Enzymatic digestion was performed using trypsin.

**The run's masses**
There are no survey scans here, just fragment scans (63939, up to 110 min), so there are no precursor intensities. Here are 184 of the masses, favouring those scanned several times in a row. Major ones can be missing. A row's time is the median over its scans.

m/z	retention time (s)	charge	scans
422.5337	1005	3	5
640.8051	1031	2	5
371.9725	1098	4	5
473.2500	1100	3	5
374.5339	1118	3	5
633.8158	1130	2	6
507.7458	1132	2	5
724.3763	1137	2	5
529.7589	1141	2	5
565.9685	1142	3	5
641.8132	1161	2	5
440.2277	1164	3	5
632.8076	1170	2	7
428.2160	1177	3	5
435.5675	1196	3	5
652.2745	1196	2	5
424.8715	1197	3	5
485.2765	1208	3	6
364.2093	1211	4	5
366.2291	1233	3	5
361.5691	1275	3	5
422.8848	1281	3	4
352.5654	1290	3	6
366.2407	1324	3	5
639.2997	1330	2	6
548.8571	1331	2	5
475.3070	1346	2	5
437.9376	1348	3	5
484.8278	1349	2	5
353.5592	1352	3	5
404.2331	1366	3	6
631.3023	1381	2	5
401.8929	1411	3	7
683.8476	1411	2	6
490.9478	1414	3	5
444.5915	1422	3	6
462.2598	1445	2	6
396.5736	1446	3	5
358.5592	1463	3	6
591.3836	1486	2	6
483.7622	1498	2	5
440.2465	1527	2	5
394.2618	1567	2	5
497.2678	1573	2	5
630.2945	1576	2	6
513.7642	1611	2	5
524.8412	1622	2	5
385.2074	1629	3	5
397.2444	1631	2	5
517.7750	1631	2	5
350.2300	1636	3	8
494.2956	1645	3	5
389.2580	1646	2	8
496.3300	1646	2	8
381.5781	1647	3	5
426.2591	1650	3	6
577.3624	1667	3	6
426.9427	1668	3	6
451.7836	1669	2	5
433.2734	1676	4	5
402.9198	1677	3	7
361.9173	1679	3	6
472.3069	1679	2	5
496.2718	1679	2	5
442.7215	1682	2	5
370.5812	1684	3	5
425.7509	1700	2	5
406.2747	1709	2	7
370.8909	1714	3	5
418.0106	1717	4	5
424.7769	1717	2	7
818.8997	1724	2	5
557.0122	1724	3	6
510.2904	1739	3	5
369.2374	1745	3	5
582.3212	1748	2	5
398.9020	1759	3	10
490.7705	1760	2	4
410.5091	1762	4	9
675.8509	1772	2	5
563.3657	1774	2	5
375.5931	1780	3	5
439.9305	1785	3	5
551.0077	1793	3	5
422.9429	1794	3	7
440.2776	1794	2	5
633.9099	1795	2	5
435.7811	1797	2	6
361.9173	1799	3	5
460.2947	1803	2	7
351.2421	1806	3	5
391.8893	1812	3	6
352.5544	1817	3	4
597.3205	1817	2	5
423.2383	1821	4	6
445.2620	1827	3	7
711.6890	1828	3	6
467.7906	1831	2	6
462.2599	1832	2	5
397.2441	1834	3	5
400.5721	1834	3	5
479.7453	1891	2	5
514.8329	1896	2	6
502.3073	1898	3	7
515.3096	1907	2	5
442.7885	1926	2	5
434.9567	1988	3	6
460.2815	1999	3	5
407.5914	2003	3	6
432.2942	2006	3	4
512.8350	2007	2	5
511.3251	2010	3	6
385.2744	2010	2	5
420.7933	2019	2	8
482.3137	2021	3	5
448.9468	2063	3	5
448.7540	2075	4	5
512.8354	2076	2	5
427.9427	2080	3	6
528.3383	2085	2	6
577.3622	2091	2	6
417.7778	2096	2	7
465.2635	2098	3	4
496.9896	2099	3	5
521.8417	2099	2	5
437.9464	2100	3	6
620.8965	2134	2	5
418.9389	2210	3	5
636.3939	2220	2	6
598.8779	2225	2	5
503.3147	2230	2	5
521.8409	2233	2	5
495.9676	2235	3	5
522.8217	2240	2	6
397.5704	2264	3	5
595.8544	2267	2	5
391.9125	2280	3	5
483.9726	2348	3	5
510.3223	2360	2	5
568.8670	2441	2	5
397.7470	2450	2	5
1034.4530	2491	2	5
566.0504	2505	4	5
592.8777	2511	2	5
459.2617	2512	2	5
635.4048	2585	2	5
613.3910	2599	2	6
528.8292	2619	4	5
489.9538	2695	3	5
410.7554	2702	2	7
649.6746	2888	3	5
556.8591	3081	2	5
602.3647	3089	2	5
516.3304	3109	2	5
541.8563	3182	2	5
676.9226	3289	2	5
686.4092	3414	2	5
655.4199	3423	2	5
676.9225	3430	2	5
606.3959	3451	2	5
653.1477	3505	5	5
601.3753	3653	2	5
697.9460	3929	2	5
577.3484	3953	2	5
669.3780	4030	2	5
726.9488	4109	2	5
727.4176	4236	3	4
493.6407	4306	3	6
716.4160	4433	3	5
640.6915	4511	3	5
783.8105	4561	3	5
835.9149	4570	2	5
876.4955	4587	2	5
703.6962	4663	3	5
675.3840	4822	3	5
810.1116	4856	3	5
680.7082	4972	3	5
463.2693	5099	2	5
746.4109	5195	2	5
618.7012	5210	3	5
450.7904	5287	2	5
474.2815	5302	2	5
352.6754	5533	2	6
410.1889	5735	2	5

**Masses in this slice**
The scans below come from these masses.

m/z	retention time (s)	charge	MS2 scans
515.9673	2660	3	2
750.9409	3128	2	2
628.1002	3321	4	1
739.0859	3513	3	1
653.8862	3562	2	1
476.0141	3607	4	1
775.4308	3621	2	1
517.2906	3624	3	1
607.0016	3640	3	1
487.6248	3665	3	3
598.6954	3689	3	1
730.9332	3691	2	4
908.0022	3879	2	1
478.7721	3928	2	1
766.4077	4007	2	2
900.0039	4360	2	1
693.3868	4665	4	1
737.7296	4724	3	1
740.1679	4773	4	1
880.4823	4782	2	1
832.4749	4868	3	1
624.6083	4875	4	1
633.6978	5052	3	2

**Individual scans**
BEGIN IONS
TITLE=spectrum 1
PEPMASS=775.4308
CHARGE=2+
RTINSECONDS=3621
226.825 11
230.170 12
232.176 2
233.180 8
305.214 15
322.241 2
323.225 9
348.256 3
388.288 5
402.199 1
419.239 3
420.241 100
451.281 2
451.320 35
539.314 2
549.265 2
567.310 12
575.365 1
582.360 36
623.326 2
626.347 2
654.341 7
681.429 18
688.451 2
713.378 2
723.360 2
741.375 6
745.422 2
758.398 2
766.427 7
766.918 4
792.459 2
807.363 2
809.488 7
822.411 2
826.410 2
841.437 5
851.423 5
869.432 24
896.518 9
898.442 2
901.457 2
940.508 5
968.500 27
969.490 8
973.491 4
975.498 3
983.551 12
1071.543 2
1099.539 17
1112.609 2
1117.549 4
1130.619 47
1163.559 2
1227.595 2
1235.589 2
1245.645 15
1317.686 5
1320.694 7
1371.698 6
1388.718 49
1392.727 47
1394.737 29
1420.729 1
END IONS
Assignments:
305.214 → tag ion
402.199 → internal SSQV
420.241 → b1
451.320 → y1
539.314 → a2
567.310 → b2
582.360 → y2
626.347 → a3
654.341 → b3
681.429 → y3
713.378 → a4
723.360 → b4-H2O
741.375 → b4
766.427 → p-H2O++
766.918 → p-NH3++
792.459 → y4-NH3
809.488 → y4
841.437 → a5
851.423 → b5-H2O
869.432 → b5
896.518 → y5
940.508 → a6
968.500 → b6
983.551 → y6
1071.543 → a7
1099.539 → b7
1112.609 → y7-H2O
1130.619 → y7
Best candidate: (+304.21)-N(+0.98)FSSQVMK(+304.21) (99%)

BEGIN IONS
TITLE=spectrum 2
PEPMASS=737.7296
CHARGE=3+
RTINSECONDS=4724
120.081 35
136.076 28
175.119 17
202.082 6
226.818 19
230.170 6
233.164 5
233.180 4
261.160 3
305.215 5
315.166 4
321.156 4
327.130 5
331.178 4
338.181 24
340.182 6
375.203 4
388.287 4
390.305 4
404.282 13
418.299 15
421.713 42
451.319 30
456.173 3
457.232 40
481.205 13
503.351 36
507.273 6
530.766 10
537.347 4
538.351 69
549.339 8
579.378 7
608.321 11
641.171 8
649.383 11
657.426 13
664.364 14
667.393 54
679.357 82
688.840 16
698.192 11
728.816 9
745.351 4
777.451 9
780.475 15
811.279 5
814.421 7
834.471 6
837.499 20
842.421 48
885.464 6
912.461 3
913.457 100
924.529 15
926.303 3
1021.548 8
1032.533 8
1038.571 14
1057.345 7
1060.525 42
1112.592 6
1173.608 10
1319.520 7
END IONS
Assignments:
120.081 → imm. F
136.076 → imm. Y
202.082 → internal NS
233.164 → internal FL-CO
261.160 → internal FL
305.215 → tag ion
315.166 → internal LNS
375.203 → internal FLN
451.319 → y1
507.273 → b2
538.351 → y2
608.321 → b3
649.383 → y3-H2O
667.393 → y3
679.357 → b4
780.475 → y4
814.421 → a5
837.499 → y5
842.421 → b5
885.464 → a6
913.457 → b6
924.529 → y6
1021.548 → y7-NH3
1032.533 → a7
1038.571 → y7
1060.525 → b7
1173.608 → b8
Best candidate: (+304.21)-SDTAYAFLNSGLESK(+304.21) (99%)

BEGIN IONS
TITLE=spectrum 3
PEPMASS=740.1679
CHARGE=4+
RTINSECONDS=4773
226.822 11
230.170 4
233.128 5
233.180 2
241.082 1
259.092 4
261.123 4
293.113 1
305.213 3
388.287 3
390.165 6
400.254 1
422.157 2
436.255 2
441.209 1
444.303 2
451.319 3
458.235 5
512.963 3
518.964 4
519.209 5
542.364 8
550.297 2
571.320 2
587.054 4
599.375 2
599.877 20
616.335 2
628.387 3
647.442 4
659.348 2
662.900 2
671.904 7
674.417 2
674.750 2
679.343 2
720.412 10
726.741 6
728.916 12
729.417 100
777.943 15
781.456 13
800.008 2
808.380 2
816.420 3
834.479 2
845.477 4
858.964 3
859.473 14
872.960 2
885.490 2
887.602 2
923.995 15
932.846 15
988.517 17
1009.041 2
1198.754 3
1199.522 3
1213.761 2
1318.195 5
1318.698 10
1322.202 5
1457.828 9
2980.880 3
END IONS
Assignments:
305.213 → tag ion
436.255 → b1
441.209 → y4-NH3
458.235 → y4
550.297 → b2
571.320 → y5
587.054 → y10+++
674.417 → y12+++
674.750 → y12+++ isotope
679.343 → b3
781.456 → y7
808.380 → b4
816.420 → b8++
872.960 → b9++
1199.522 → b7
1213.761 → y8
Best candidate: (+304.21)-MNEEEFDK(+304.21)LK(+304.21)PLLGPER (90%)

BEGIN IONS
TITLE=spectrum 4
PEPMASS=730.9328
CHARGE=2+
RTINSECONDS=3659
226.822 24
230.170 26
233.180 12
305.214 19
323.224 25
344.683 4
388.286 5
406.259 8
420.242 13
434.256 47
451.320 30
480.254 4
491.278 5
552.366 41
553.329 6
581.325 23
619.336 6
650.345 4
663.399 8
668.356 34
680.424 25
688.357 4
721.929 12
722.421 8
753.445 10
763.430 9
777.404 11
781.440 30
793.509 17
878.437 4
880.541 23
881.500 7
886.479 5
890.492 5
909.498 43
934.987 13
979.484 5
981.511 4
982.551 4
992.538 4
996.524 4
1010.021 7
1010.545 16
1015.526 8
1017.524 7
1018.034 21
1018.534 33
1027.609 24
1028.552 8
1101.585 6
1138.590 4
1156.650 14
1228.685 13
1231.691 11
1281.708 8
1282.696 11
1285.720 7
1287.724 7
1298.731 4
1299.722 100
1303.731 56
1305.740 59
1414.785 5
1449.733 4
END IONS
Assignments:
305.214 → tag ion
406.259 → a1
434.256 → b1
451.320 → y1
552.366 → y2
553.329 → a2
581.325 → b2
650.345 → b3-H2O
663.399 → y3-NH3
668.356 → b3
680.424 → y3
721.929 → p-H2O++
722.421 → p-NH3++
753.445 → a4
763.430 → b4-H2O
781.440 → b4
793.509 → y4
880.541 → y5
881.500 → a5
909.498 → b5
982.551 → a6
992.538 → b6-H2O
1010.545 → b6
1027.609 → y6
Best candidate: (+304.21)-EFSLQTK(+304.21) (99%)

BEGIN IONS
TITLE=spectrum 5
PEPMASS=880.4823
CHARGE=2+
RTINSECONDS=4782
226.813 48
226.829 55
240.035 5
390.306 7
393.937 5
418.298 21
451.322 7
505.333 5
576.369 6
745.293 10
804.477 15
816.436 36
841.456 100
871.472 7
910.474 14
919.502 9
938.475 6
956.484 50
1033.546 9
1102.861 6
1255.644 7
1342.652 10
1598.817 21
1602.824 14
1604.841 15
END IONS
Assignments:
390.306 → a1
418.298 → b1
505.333 → b2
576.369 → b3
804.477 → b5
841.456 → y7
871.472 → p-H2O++
919.502 → b6
956.484 → y8
1033.546 → b8
1255.644 → y11
1342.652 → y12
Best candidate: (+304.21)-LSALDN(+0.98)GGIYLYR (99%)

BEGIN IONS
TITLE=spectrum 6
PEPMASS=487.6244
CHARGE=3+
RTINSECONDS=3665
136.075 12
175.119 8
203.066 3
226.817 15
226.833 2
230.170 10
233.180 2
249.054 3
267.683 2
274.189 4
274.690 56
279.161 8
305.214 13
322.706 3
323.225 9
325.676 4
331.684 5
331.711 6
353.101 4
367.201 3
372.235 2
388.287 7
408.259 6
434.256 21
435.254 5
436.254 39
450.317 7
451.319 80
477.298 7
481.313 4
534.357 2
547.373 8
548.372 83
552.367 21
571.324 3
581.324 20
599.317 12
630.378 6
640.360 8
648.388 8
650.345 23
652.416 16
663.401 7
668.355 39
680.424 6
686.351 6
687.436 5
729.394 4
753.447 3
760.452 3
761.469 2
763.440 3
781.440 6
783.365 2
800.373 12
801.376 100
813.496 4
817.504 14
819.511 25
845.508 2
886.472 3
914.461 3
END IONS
Same neutral mass as scan 4, in a different charge state and at about the same time. Recurring here: scan 4's b1, b2, b3, b4, y1, y2 and y3.
Assignments:
267.683 → y2-H2O++
305.214 → tag ion
331.711 → y3-H2O++
434.256 → b1
451.319 → y1
534.357 → y2-H2O
552.367 → y2
581.324 → b2
640.360 → a3
650.345 → b3-H2O
663.401 → y3-NH3
668.355 → b3
680.424 → y3
753.447 → a4
781.440 → b4
Best candidate: (+304.21)-EFSLQTK(+304.21) (99%)

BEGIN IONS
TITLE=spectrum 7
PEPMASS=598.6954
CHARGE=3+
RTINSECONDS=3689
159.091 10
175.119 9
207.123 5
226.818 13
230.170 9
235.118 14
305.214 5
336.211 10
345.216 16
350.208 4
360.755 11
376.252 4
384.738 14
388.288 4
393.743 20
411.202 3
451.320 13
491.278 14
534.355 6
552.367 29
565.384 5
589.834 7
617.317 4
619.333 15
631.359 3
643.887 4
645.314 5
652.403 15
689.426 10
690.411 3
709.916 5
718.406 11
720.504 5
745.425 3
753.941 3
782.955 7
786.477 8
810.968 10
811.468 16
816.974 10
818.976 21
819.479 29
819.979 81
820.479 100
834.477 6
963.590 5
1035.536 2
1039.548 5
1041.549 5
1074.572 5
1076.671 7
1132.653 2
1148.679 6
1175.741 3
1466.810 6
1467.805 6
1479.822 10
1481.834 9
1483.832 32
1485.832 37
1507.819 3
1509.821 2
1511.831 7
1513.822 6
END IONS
Assignments:
175.119 → y1
305.214 → tag ion
360.755 → y3++
376.252 → b1
491.278 → b2
619.333 → b3
643.887 → y8-NH3++
652.403 → y8++
690.411 → a4
709.916 → y9++
718.406 → b4
720.504 → y3
745.425 → b8-NH3++
753.941 → b8++
963.590 → y5
1074.572 → b7
1076.671 → y6
1175.741 → y7
Best candidate: (+304.21)-ADQVLQDK(+304.21)LR (99%)

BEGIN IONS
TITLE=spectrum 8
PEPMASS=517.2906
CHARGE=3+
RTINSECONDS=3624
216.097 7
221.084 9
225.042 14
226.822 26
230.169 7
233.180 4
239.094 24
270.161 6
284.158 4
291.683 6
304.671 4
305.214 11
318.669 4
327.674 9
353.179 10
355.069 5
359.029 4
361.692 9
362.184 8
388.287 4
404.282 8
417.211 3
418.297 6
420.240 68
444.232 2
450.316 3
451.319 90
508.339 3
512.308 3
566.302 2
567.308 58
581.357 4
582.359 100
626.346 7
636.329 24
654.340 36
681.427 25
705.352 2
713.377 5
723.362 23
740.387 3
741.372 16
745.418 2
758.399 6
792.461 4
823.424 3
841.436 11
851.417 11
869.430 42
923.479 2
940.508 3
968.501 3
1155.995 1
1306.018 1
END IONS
Same neutral mass as scan 1, at another charge and at about the same time. Shared peaks include that scan's b2, b3, b4, b5, b6, y1, y2 and y3.
Assignments:
216.097 → internal SQ
291.683 → y2++
305.214 → tag ion
420.240 → b1
451.319 → y1
567.308 → b2
582.359 → y2
626.346 → a3
636.329 → b3-H2O
654.340 → b3
681.427 → y3
713.377 → a4
723.362 → b4-H2O
741.372 → b4
792.461 → y4-NH3
841.436 → a5
851.417 → b5-H2O
869.430 → b5
940.508 → a6
968.501 → b6
Best candidate: (+304.21)-N(+0.98)FSSQVMK(+304.21) (99%)

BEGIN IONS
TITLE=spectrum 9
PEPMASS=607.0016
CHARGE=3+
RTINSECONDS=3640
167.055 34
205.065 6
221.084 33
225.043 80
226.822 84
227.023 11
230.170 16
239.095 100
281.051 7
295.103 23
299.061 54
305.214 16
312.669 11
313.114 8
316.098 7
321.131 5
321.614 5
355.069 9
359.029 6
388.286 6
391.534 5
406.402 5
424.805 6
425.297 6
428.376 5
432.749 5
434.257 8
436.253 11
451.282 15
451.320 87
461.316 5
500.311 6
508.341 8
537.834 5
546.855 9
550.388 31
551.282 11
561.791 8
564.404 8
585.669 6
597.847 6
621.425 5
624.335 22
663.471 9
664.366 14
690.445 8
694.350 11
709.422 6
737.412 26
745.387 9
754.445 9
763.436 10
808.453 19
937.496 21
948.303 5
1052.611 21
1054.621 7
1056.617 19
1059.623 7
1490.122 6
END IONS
Assignments:
305.214 → tag ion
434.257 → b1
451.320 → y1
550.388 → y2
585.669 → p-CH4SO+++
624.335 → b2
690.445 → y4-CH4SO
709.422 → a3
737.412 → b3
754.445 → y4
808.453 → b4
937.496 → b5
Best candidate: (+304.21)-EW(+3.99)LAEQGM(+15.99)VK(+304.21) (90%)

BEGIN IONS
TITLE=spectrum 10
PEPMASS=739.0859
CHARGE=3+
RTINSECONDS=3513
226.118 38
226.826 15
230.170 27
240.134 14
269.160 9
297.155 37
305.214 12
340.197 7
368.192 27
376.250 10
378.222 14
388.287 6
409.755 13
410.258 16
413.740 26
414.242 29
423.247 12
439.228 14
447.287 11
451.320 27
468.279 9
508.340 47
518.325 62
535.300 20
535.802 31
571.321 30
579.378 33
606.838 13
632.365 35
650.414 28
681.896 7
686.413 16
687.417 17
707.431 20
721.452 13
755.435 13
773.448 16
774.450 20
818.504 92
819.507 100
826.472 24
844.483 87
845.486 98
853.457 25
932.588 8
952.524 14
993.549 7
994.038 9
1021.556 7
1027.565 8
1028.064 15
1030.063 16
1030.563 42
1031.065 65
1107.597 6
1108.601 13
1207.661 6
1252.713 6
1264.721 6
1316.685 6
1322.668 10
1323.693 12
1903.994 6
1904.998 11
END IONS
Assignments:
305.214 → tag ion
439.228 → y9+++
451.320 → y1
468.279 → b1
632.365 → b5++
681.896 → b6++
853.457 → y5
952.524 → y6
Best candidate: (+304.21)-YK(+304.21)FTDVN(+0.98)GETK(+304.21) (35%)

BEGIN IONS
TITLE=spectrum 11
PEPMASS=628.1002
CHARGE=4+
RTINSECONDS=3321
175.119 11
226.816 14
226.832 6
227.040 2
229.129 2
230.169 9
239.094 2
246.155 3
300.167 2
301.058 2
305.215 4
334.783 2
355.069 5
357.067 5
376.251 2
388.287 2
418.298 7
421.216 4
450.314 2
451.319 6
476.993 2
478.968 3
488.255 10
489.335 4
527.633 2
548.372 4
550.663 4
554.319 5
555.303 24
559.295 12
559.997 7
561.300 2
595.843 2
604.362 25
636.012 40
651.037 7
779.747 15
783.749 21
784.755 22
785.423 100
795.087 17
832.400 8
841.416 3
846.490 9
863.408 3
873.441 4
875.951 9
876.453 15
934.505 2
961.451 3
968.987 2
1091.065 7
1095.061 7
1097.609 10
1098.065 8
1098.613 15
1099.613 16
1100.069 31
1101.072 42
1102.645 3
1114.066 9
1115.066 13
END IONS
Assignments:
175.119 → y1
229.129 → y2-NH3
246.155 → y2
300.167 → y3-NH3
305.215 → tag ion
418.298 → b1
478.968 → b7+++
488.255 → y6
489.335 → b2
555.303 → y14+++
559.295 → y7
559.997 → b9+++
604.362 → b3
636.012 → y16+++
651.037 → b12+++
832.400 → y10
846.490 → b5
961.451 → y11
Best candidate: (+304.21)-LADLEK(+304.21)RNEAAMAGGGAAR (99%)

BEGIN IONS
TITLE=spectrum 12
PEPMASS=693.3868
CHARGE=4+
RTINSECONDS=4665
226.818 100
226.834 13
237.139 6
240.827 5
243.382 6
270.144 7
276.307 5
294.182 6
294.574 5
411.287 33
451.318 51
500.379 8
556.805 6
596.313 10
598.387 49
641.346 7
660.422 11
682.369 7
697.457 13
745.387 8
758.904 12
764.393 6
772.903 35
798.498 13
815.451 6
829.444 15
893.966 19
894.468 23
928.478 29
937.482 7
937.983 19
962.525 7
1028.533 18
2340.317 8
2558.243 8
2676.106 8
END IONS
Assignments:
451.318 → y1
556.805 → y16++++
596.313 → b12+++
598.387 → y2
660.422 → b3
682.369 → b9-H2O++
697.457 → y3
764.393 → b10-NH3++
772.903 → b10++
798.498 → y4
829.444 → b11++
893.966 → b12++
894.468 → b12++ isotope
928.478 → b13-H2O++
937.482 → b13++
1028.533 → b15-H2O++
Best candidate: (+304.21)-ELIPHRDDTYLESVTVFK(+304.21) (99%)

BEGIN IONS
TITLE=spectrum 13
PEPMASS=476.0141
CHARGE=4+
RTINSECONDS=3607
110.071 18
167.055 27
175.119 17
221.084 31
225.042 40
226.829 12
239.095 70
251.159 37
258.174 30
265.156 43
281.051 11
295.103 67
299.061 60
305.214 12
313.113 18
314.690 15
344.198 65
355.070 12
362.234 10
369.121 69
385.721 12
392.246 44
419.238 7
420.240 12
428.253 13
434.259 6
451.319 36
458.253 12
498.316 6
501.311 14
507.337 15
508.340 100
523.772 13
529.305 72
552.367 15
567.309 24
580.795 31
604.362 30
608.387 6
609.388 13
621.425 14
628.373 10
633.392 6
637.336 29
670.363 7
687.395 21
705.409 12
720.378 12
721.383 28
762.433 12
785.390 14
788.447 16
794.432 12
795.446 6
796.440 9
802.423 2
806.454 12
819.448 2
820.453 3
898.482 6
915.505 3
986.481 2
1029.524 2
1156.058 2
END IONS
Assignments:
110.071 → imm. H
175.119 → y1
258.174 → y4++
265.156 → b2++
305.214 → tag ion
314.690 → b3++
344.198 → y6++
392.246 → b1
428.253 → b5++
458.253 → y8++
498.316 → y4-NH3
501.311 → a2
523.772 → y9++
529.305 → b2
580.795 → y10++
628.373 → b3
637.336 → y11++
670.363 → y6-NH3
687.395 → y6
785.390 → y7-NH3
802.423 → y7
915.505 → y8
Best candidate: (+304.21)-SHVINMLDGDALRR (99%)

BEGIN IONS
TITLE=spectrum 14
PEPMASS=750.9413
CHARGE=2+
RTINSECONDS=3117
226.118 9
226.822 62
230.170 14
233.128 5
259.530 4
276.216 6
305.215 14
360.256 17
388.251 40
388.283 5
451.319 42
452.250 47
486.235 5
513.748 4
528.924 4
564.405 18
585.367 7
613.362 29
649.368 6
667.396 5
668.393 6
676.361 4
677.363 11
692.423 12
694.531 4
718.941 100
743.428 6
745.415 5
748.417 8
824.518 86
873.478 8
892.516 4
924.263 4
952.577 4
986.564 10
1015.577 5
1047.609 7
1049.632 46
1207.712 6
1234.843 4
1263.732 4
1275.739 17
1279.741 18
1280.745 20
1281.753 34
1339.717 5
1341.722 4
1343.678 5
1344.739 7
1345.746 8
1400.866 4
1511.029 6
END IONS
Assignments:
305.215 → tag ion
451.319 → y1
452.250 → b1
486.235 → internal PQPY
564.405 → y2
613.362 → b3-CH4SO
649.368 → a3
677.363 → b3
718.941 → p-CH4SO++
824.518 → y4
873.478 → b5-CH4SO
952.577 → y5
986.564 → b6-CH4SO
1049.632 → y6
Best candidate: (+304.21)-M(+15.99)PQPYIK(+304.21) (98%)

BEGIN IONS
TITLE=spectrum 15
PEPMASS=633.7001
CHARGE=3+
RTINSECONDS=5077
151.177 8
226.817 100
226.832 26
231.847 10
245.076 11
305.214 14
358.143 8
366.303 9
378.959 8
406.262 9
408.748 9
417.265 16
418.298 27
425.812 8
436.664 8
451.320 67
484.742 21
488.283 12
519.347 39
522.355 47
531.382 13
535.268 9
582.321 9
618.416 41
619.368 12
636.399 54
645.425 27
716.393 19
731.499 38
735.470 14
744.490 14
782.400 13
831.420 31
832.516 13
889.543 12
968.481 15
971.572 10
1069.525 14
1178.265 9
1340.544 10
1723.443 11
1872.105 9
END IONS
Assignments:
305.214 → tag ion
406.262 → b1
484.742 → y8++
488.283 → y4
519.347 → b2
535.268 → y9++
618.416 → b3
716.393 → y6
731.499 → b4
831.420 → y7
968.481 → y8
1069.525 → y9
Best candidate: (+304.21)-TIVLVTHDIDEALR (99%)

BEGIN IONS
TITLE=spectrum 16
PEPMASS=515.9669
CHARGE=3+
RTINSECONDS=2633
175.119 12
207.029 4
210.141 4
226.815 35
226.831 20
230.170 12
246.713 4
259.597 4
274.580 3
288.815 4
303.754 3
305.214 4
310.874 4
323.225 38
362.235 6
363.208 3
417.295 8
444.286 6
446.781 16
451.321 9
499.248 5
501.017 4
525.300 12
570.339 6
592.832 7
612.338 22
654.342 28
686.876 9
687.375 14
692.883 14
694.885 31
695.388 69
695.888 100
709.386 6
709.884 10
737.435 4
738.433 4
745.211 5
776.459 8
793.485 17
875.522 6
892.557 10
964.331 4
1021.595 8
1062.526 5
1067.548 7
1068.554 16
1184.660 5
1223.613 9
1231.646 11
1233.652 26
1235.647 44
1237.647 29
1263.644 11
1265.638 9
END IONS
Assignments:
175.119 → y1
305.214 → tag ion
362.235 → b1
446.781 → y5++
525.300 → b2
592.832 → y7++
654.342 → b3
875.522 → y5-NH3
892.557 → y5
1021.595 → y6
1184.660 → y7
Best candidate: (+304.21)-GYQ(+0.98)GEVK(+304.21)R (50%)

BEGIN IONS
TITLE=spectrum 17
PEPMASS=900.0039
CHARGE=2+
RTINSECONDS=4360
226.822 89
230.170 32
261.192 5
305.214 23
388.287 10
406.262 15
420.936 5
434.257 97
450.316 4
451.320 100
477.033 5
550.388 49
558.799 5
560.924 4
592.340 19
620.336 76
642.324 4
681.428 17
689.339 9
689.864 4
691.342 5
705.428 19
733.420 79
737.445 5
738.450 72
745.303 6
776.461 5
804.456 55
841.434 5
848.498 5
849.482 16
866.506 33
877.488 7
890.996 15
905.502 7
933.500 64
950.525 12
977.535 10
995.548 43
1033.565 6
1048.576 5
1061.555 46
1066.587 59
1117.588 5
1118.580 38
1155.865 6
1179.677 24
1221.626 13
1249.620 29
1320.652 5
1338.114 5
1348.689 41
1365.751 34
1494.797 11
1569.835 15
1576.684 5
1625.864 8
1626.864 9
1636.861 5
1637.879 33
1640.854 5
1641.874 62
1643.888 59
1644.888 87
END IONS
Against scan 9, this peptide measures about 19.99 Da lighter. The peaks in common include scan 9's b1, y1 and y2.
Assignments:
305.214 → tag ion
406.262 → a1
434.257 → b1
451.320 → y1
550.388 → y2
592.340 → a2
620.336 → b2
681.428 → y3
705.428 → a3
733.420 → b3
738.450 → y4
776.461 → a4
804.456 → b4
849.482 → y5-NH3
866.506 → y5
890.996 → p-H2O++
905.502 → a5
933.500 → b5
977.535 → y6-H2O
995.548 → y6
1033.565 → a6
1048.576 → y7-H2O
1061.555 → b6
1066.587 → y7
1118.580 → b7
1179.677 → y8
1221.626 → a8
1249.620 → b8
1348.689 → b9
1365.751 → y9
Best candidate: (+304.21)-EWLAEQGMVK(+304.21) (99%)

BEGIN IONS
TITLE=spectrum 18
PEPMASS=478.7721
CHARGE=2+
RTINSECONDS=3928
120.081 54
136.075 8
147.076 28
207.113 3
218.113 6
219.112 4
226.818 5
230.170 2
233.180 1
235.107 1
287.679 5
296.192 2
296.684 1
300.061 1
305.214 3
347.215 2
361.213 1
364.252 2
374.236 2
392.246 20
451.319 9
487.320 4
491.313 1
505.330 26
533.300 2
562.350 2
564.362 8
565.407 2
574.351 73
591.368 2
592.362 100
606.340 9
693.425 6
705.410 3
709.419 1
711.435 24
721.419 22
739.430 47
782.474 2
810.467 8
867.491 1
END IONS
Assignments:
120.081 → imm. F
147.076 → y2
207.113 → internal SF-CO
218.113 → y3
219.112 → internal FA
235.107 → internal SF
305.214 → tag ion
364.252 → a1
392.246 → b1
487.320 → b2-H2O
505.330 → b2
564.362 → a3
574.351 → b3-H2O
592.362 → b3
711.435 → a4
721.419 → b4-H2O
739.430 → b4
782.474 → a5
810.467 → b5
867.491 → b6
Best candidate: (+304.21)-SLSFAGA (99%)

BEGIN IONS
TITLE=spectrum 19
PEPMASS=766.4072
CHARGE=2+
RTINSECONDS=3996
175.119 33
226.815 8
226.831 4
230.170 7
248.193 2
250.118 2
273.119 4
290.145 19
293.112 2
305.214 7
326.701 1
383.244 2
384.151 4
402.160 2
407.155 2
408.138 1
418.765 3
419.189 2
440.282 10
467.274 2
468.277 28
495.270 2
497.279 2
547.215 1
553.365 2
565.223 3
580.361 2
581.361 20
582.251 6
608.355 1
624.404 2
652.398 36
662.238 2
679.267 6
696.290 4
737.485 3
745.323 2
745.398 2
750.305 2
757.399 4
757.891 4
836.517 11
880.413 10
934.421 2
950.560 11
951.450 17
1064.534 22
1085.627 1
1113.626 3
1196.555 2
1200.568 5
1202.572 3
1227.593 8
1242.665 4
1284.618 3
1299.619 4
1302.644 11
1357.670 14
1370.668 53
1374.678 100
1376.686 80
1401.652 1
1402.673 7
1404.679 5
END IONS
Assignments:
175.119 → y1
273.119 → y2-NH3
290.145 → y2
293.112 → internal YE
305.214 → tag ion
402.160 → y3-NH3
407.155 → internal NYE
408.138 → internal YED
419.189 → y3
440.282 → a1
468.277 → b1
553.365 → a2
565.223 → y4-NH3
581.361 → b2
582.251 → y4
624.404 → a3
652.398 → b3
679.267 → y5-NH3
696.290 → y5
750.305 → y6-NH3
757.399 → p-H2O++
757.891 → p-NH3++
836.517 → b5
880.413 → y7
934.421 → y8-NH3
950.560 → b6
951.450 → y8
1064.534 → y9
1085.627 → a7
1113.626 → b7
1242.665 → b8
Best candidate: (+304.21)-YLAIANYEDR (99%)

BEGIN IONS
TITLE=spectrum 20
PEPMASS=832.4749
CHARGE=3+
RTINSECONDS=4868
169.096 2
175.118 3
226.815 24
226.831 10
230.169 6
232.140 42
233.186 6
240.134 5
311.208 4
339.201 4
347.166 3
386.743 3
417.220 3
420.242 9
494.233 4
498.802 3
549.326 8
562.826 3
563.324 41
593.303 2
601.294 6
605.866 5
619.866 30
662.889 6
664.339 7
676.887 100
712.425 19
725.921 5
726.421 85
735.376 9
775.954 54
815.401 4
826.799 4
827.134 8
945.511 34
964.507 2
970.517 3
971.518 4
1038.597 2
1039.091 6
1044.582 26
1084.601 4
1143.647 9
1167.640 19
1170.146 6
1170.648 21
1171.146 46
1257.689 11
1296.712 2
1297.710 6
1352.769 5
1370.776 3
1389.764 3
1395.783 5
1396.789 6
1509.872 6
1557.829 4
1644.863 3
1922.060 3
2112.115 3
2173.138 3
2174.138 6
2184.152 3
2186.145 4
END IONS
Assignments:
169.096 → internal PA
175.118 → y1
232.140 → y2
240.134 → internal PAA
339.201 → internal PAAV
347.166 → y3
420.242 → b1
494.233 → y4
498.802 → b4++
563.324 → b5++
593.303 → y5
601.294 → internal PAAVFD
619.866 → b6++
664.339 → y6
676.887 → b7++
726.421 → b8++
735.376 → y7
775.954 → b9++
815.401 → y8-NH3
826.799 → p-NH3+++
827.134 → p-NH3+++ isotope
945.511 → y9
1038.597 → y17++
1039.091 → y17++ isotope
1044.582 → y10
1143.647 → y11
1257.689 → y12
1352.769 → b7
1370.776 → y13
Best candidate: (+304.21)-DK(+304.21)SGEINVVIPAAVFDGR (99%)

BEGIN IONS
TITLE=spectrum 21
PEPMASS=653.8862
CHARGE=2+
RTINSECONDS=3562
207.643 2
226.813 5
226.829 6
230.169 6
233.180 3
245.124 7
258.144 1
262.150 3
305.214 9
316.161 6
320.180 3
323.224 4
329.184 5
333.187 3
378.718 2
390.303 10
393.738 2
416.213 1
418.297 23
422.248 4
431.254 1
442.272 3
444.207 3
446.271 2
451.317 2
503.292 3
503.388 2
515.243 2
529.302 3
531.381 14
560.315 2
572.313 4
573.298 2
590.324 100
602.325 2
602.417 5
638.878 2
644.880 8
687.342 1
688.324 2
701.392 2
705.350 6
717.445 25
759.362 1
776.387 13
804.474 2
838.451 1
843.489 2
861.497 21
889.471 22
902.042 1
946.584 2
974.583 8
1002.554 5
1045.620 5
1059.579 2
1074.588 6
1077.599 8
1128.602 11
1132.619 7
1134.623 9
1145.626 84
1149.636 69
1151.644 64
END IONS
Assignments:
245.124 → y2-NH3
258.144 → internal SGL
262.150 → y2
305.214 → tag ion
316.161 → y3-NH3
329.184 → internal SGLA
333.187 → y3
390.303 → a1
418.297 → b1
446.271 → y4
503.292 → y5
503.388 → a2
531.381 → b2
572.313 → y6-H2O
573.298 → y6-NH3
590.324 → y6
602.417 → b3
644.880 → p-H2O++
687.342 → y7-H2O
688.324 → y7-NH3
705.350 → y7
717.445 → b4
759.362 → y8-NH3
776.387 → y8
804.474 → b5
843.489 → b6-H2O
861.497 → b6
889.471 → y9
946.584 → a7
974.583 → b7
1045.620 → b8
Best candidate: (+304.21)-LIADSGLASR (99%)

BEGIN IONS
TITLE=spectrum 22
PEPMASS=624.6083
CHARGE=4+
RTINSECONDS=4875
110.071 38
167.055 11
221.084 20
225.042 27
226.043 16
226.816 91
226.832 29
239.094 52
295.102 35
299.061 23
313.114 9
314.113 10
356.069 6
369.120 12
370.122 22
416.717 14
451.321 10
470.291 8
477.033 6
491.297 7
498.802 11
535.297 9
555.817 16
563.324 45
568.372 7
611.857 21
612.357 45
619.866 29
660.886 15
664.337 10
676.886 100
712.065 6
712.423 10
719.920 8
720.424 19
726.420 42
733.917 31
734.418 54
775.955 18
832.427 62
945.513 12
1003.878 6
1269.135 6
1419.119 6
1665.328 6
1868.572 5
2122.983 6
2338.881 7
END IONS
Same neutral mass as scan 20, in a different charge state and at about the same time. The peaks in common include that scan's b4++, b5++, b6++, b7++, b8++, b9++, y6 and y9.
Assignments:
416.717 → y8++
470.291 → b3++
498.802 → b4++
563.324 → b5++
619.866 → b6++
664.337 → y6
676.886 → b7++
726.420 → b8++
775.955 → b9++
832.427 → y8
945.513 → y9
Best candidate: (+304.21)-DK(+304.21)SGEINVVIPAAVFDGR (99%)

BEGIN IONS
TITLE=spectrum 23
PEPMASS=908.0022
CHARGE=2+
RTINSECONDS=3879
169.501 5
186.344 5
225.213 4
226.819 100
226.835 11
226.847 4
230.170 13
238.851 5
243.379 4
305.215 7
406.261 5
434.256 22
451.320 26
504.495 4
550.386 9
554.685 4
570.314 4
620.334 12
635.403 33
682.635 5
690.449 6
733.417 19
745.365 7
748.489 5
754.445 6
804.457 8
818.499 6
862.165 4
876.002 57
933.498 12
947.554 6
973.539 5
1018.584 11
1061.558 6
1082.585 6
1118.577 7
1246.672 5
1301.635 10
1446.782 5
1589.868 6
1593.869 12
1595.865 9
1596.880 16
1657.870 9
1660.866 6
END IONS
Against scan 9, the neutral mass is about 3.99 Da lighter. The peaks in common include that scan's b1, y1, y2 and y4. Shifted by that mass: that scan's b2 to 620.334, b3 to 733.417, b4 to 804.457, b5 to 933.498.
Assignments:
305.215 → tag ion
406.261 → a1
434.256 → b1
451.320 → y1
550.386 → y2
620.334 → b2
690.449 → y4-CH4SO
733.417 → b3
754.445 → y4
804.457 → b4
818.499 → y5-CH4SO
876.002 → p-CH4SO++
933.498 → b5
1018.584 → y7-CH4SO
1061.558 → b6
1082.585 → y7
1118.577 → b7
Best candidate: (+304.21)-EWLAEQGM(+15.99)VK(+304.21) (99%)

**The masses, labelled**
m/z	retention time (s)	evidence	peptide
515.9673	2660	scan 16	(+304.21)-GYQ(+0.98)GEVK(+304.21)R (uncertain)
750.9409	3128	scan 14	(+304.21)-M(+15.99)PQPYIK(+304.21)
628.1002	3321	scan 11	(+304.21)-LADLEK(+304.21)RNEAAMAGGGAAR
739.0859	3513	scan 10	(+304.21)-YK(+304.21)FTDVN(+0.98)GETK(+304.21) (only a guess)
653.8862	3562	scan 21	(+304.21)-LIADSGLASR
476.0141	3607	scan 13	(+304.21)-SHVINMLDGDALRR
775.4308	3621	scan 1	(+304.21)-N(+0.98)FSSQVMK(+304.21)
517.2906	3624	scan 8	(+304.21)-N(+0.98)FSSQVMK(+304.21)
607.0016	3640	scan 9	(+304.21)-EW(+3.99)LAEQGM(+15.99)VK(+304.21)
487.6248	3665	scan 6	(+304.21)-EFSLQTK(+304.21)
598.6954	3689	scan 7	(+304.21)-ADQVLQDK(+304.21)LR
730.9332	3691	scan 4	(+304.21)-EFSLQTK(+304.21)
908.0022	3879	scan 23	(+304.21)-EWLAEQGM(+15.99)VK(+304.21)
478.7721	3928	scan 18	(+304.21)-SLSFAGA
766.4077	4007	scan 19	(+304.21)-YLAIANYEDR
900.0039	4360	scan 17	(+304.21)-EWLAEQGMVK(+304.21)
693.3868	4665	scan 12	(+304.21)-ELIPHRDDTYLESVTVFK(+304.21)
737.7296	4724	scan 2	(+304.21)-SDTAYAFLNSGLESK(+304.21)
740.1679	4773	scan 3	(+304.21)-MNEEEFDK(+304.21)LK(+304.21)PLLGPER
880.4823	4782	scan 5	(+304.21)-LSALDN(+0.98)GGIYLYR
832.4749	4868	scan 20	(+304.21)-DK(+304.21)SGEINVVIPAAVFDGR
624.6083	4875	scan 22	(+304.21)-DK(+304.21)SGEINVVIPAAVFDGR
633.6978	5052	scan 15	(+304.21)-TIVLVTHDIDEALR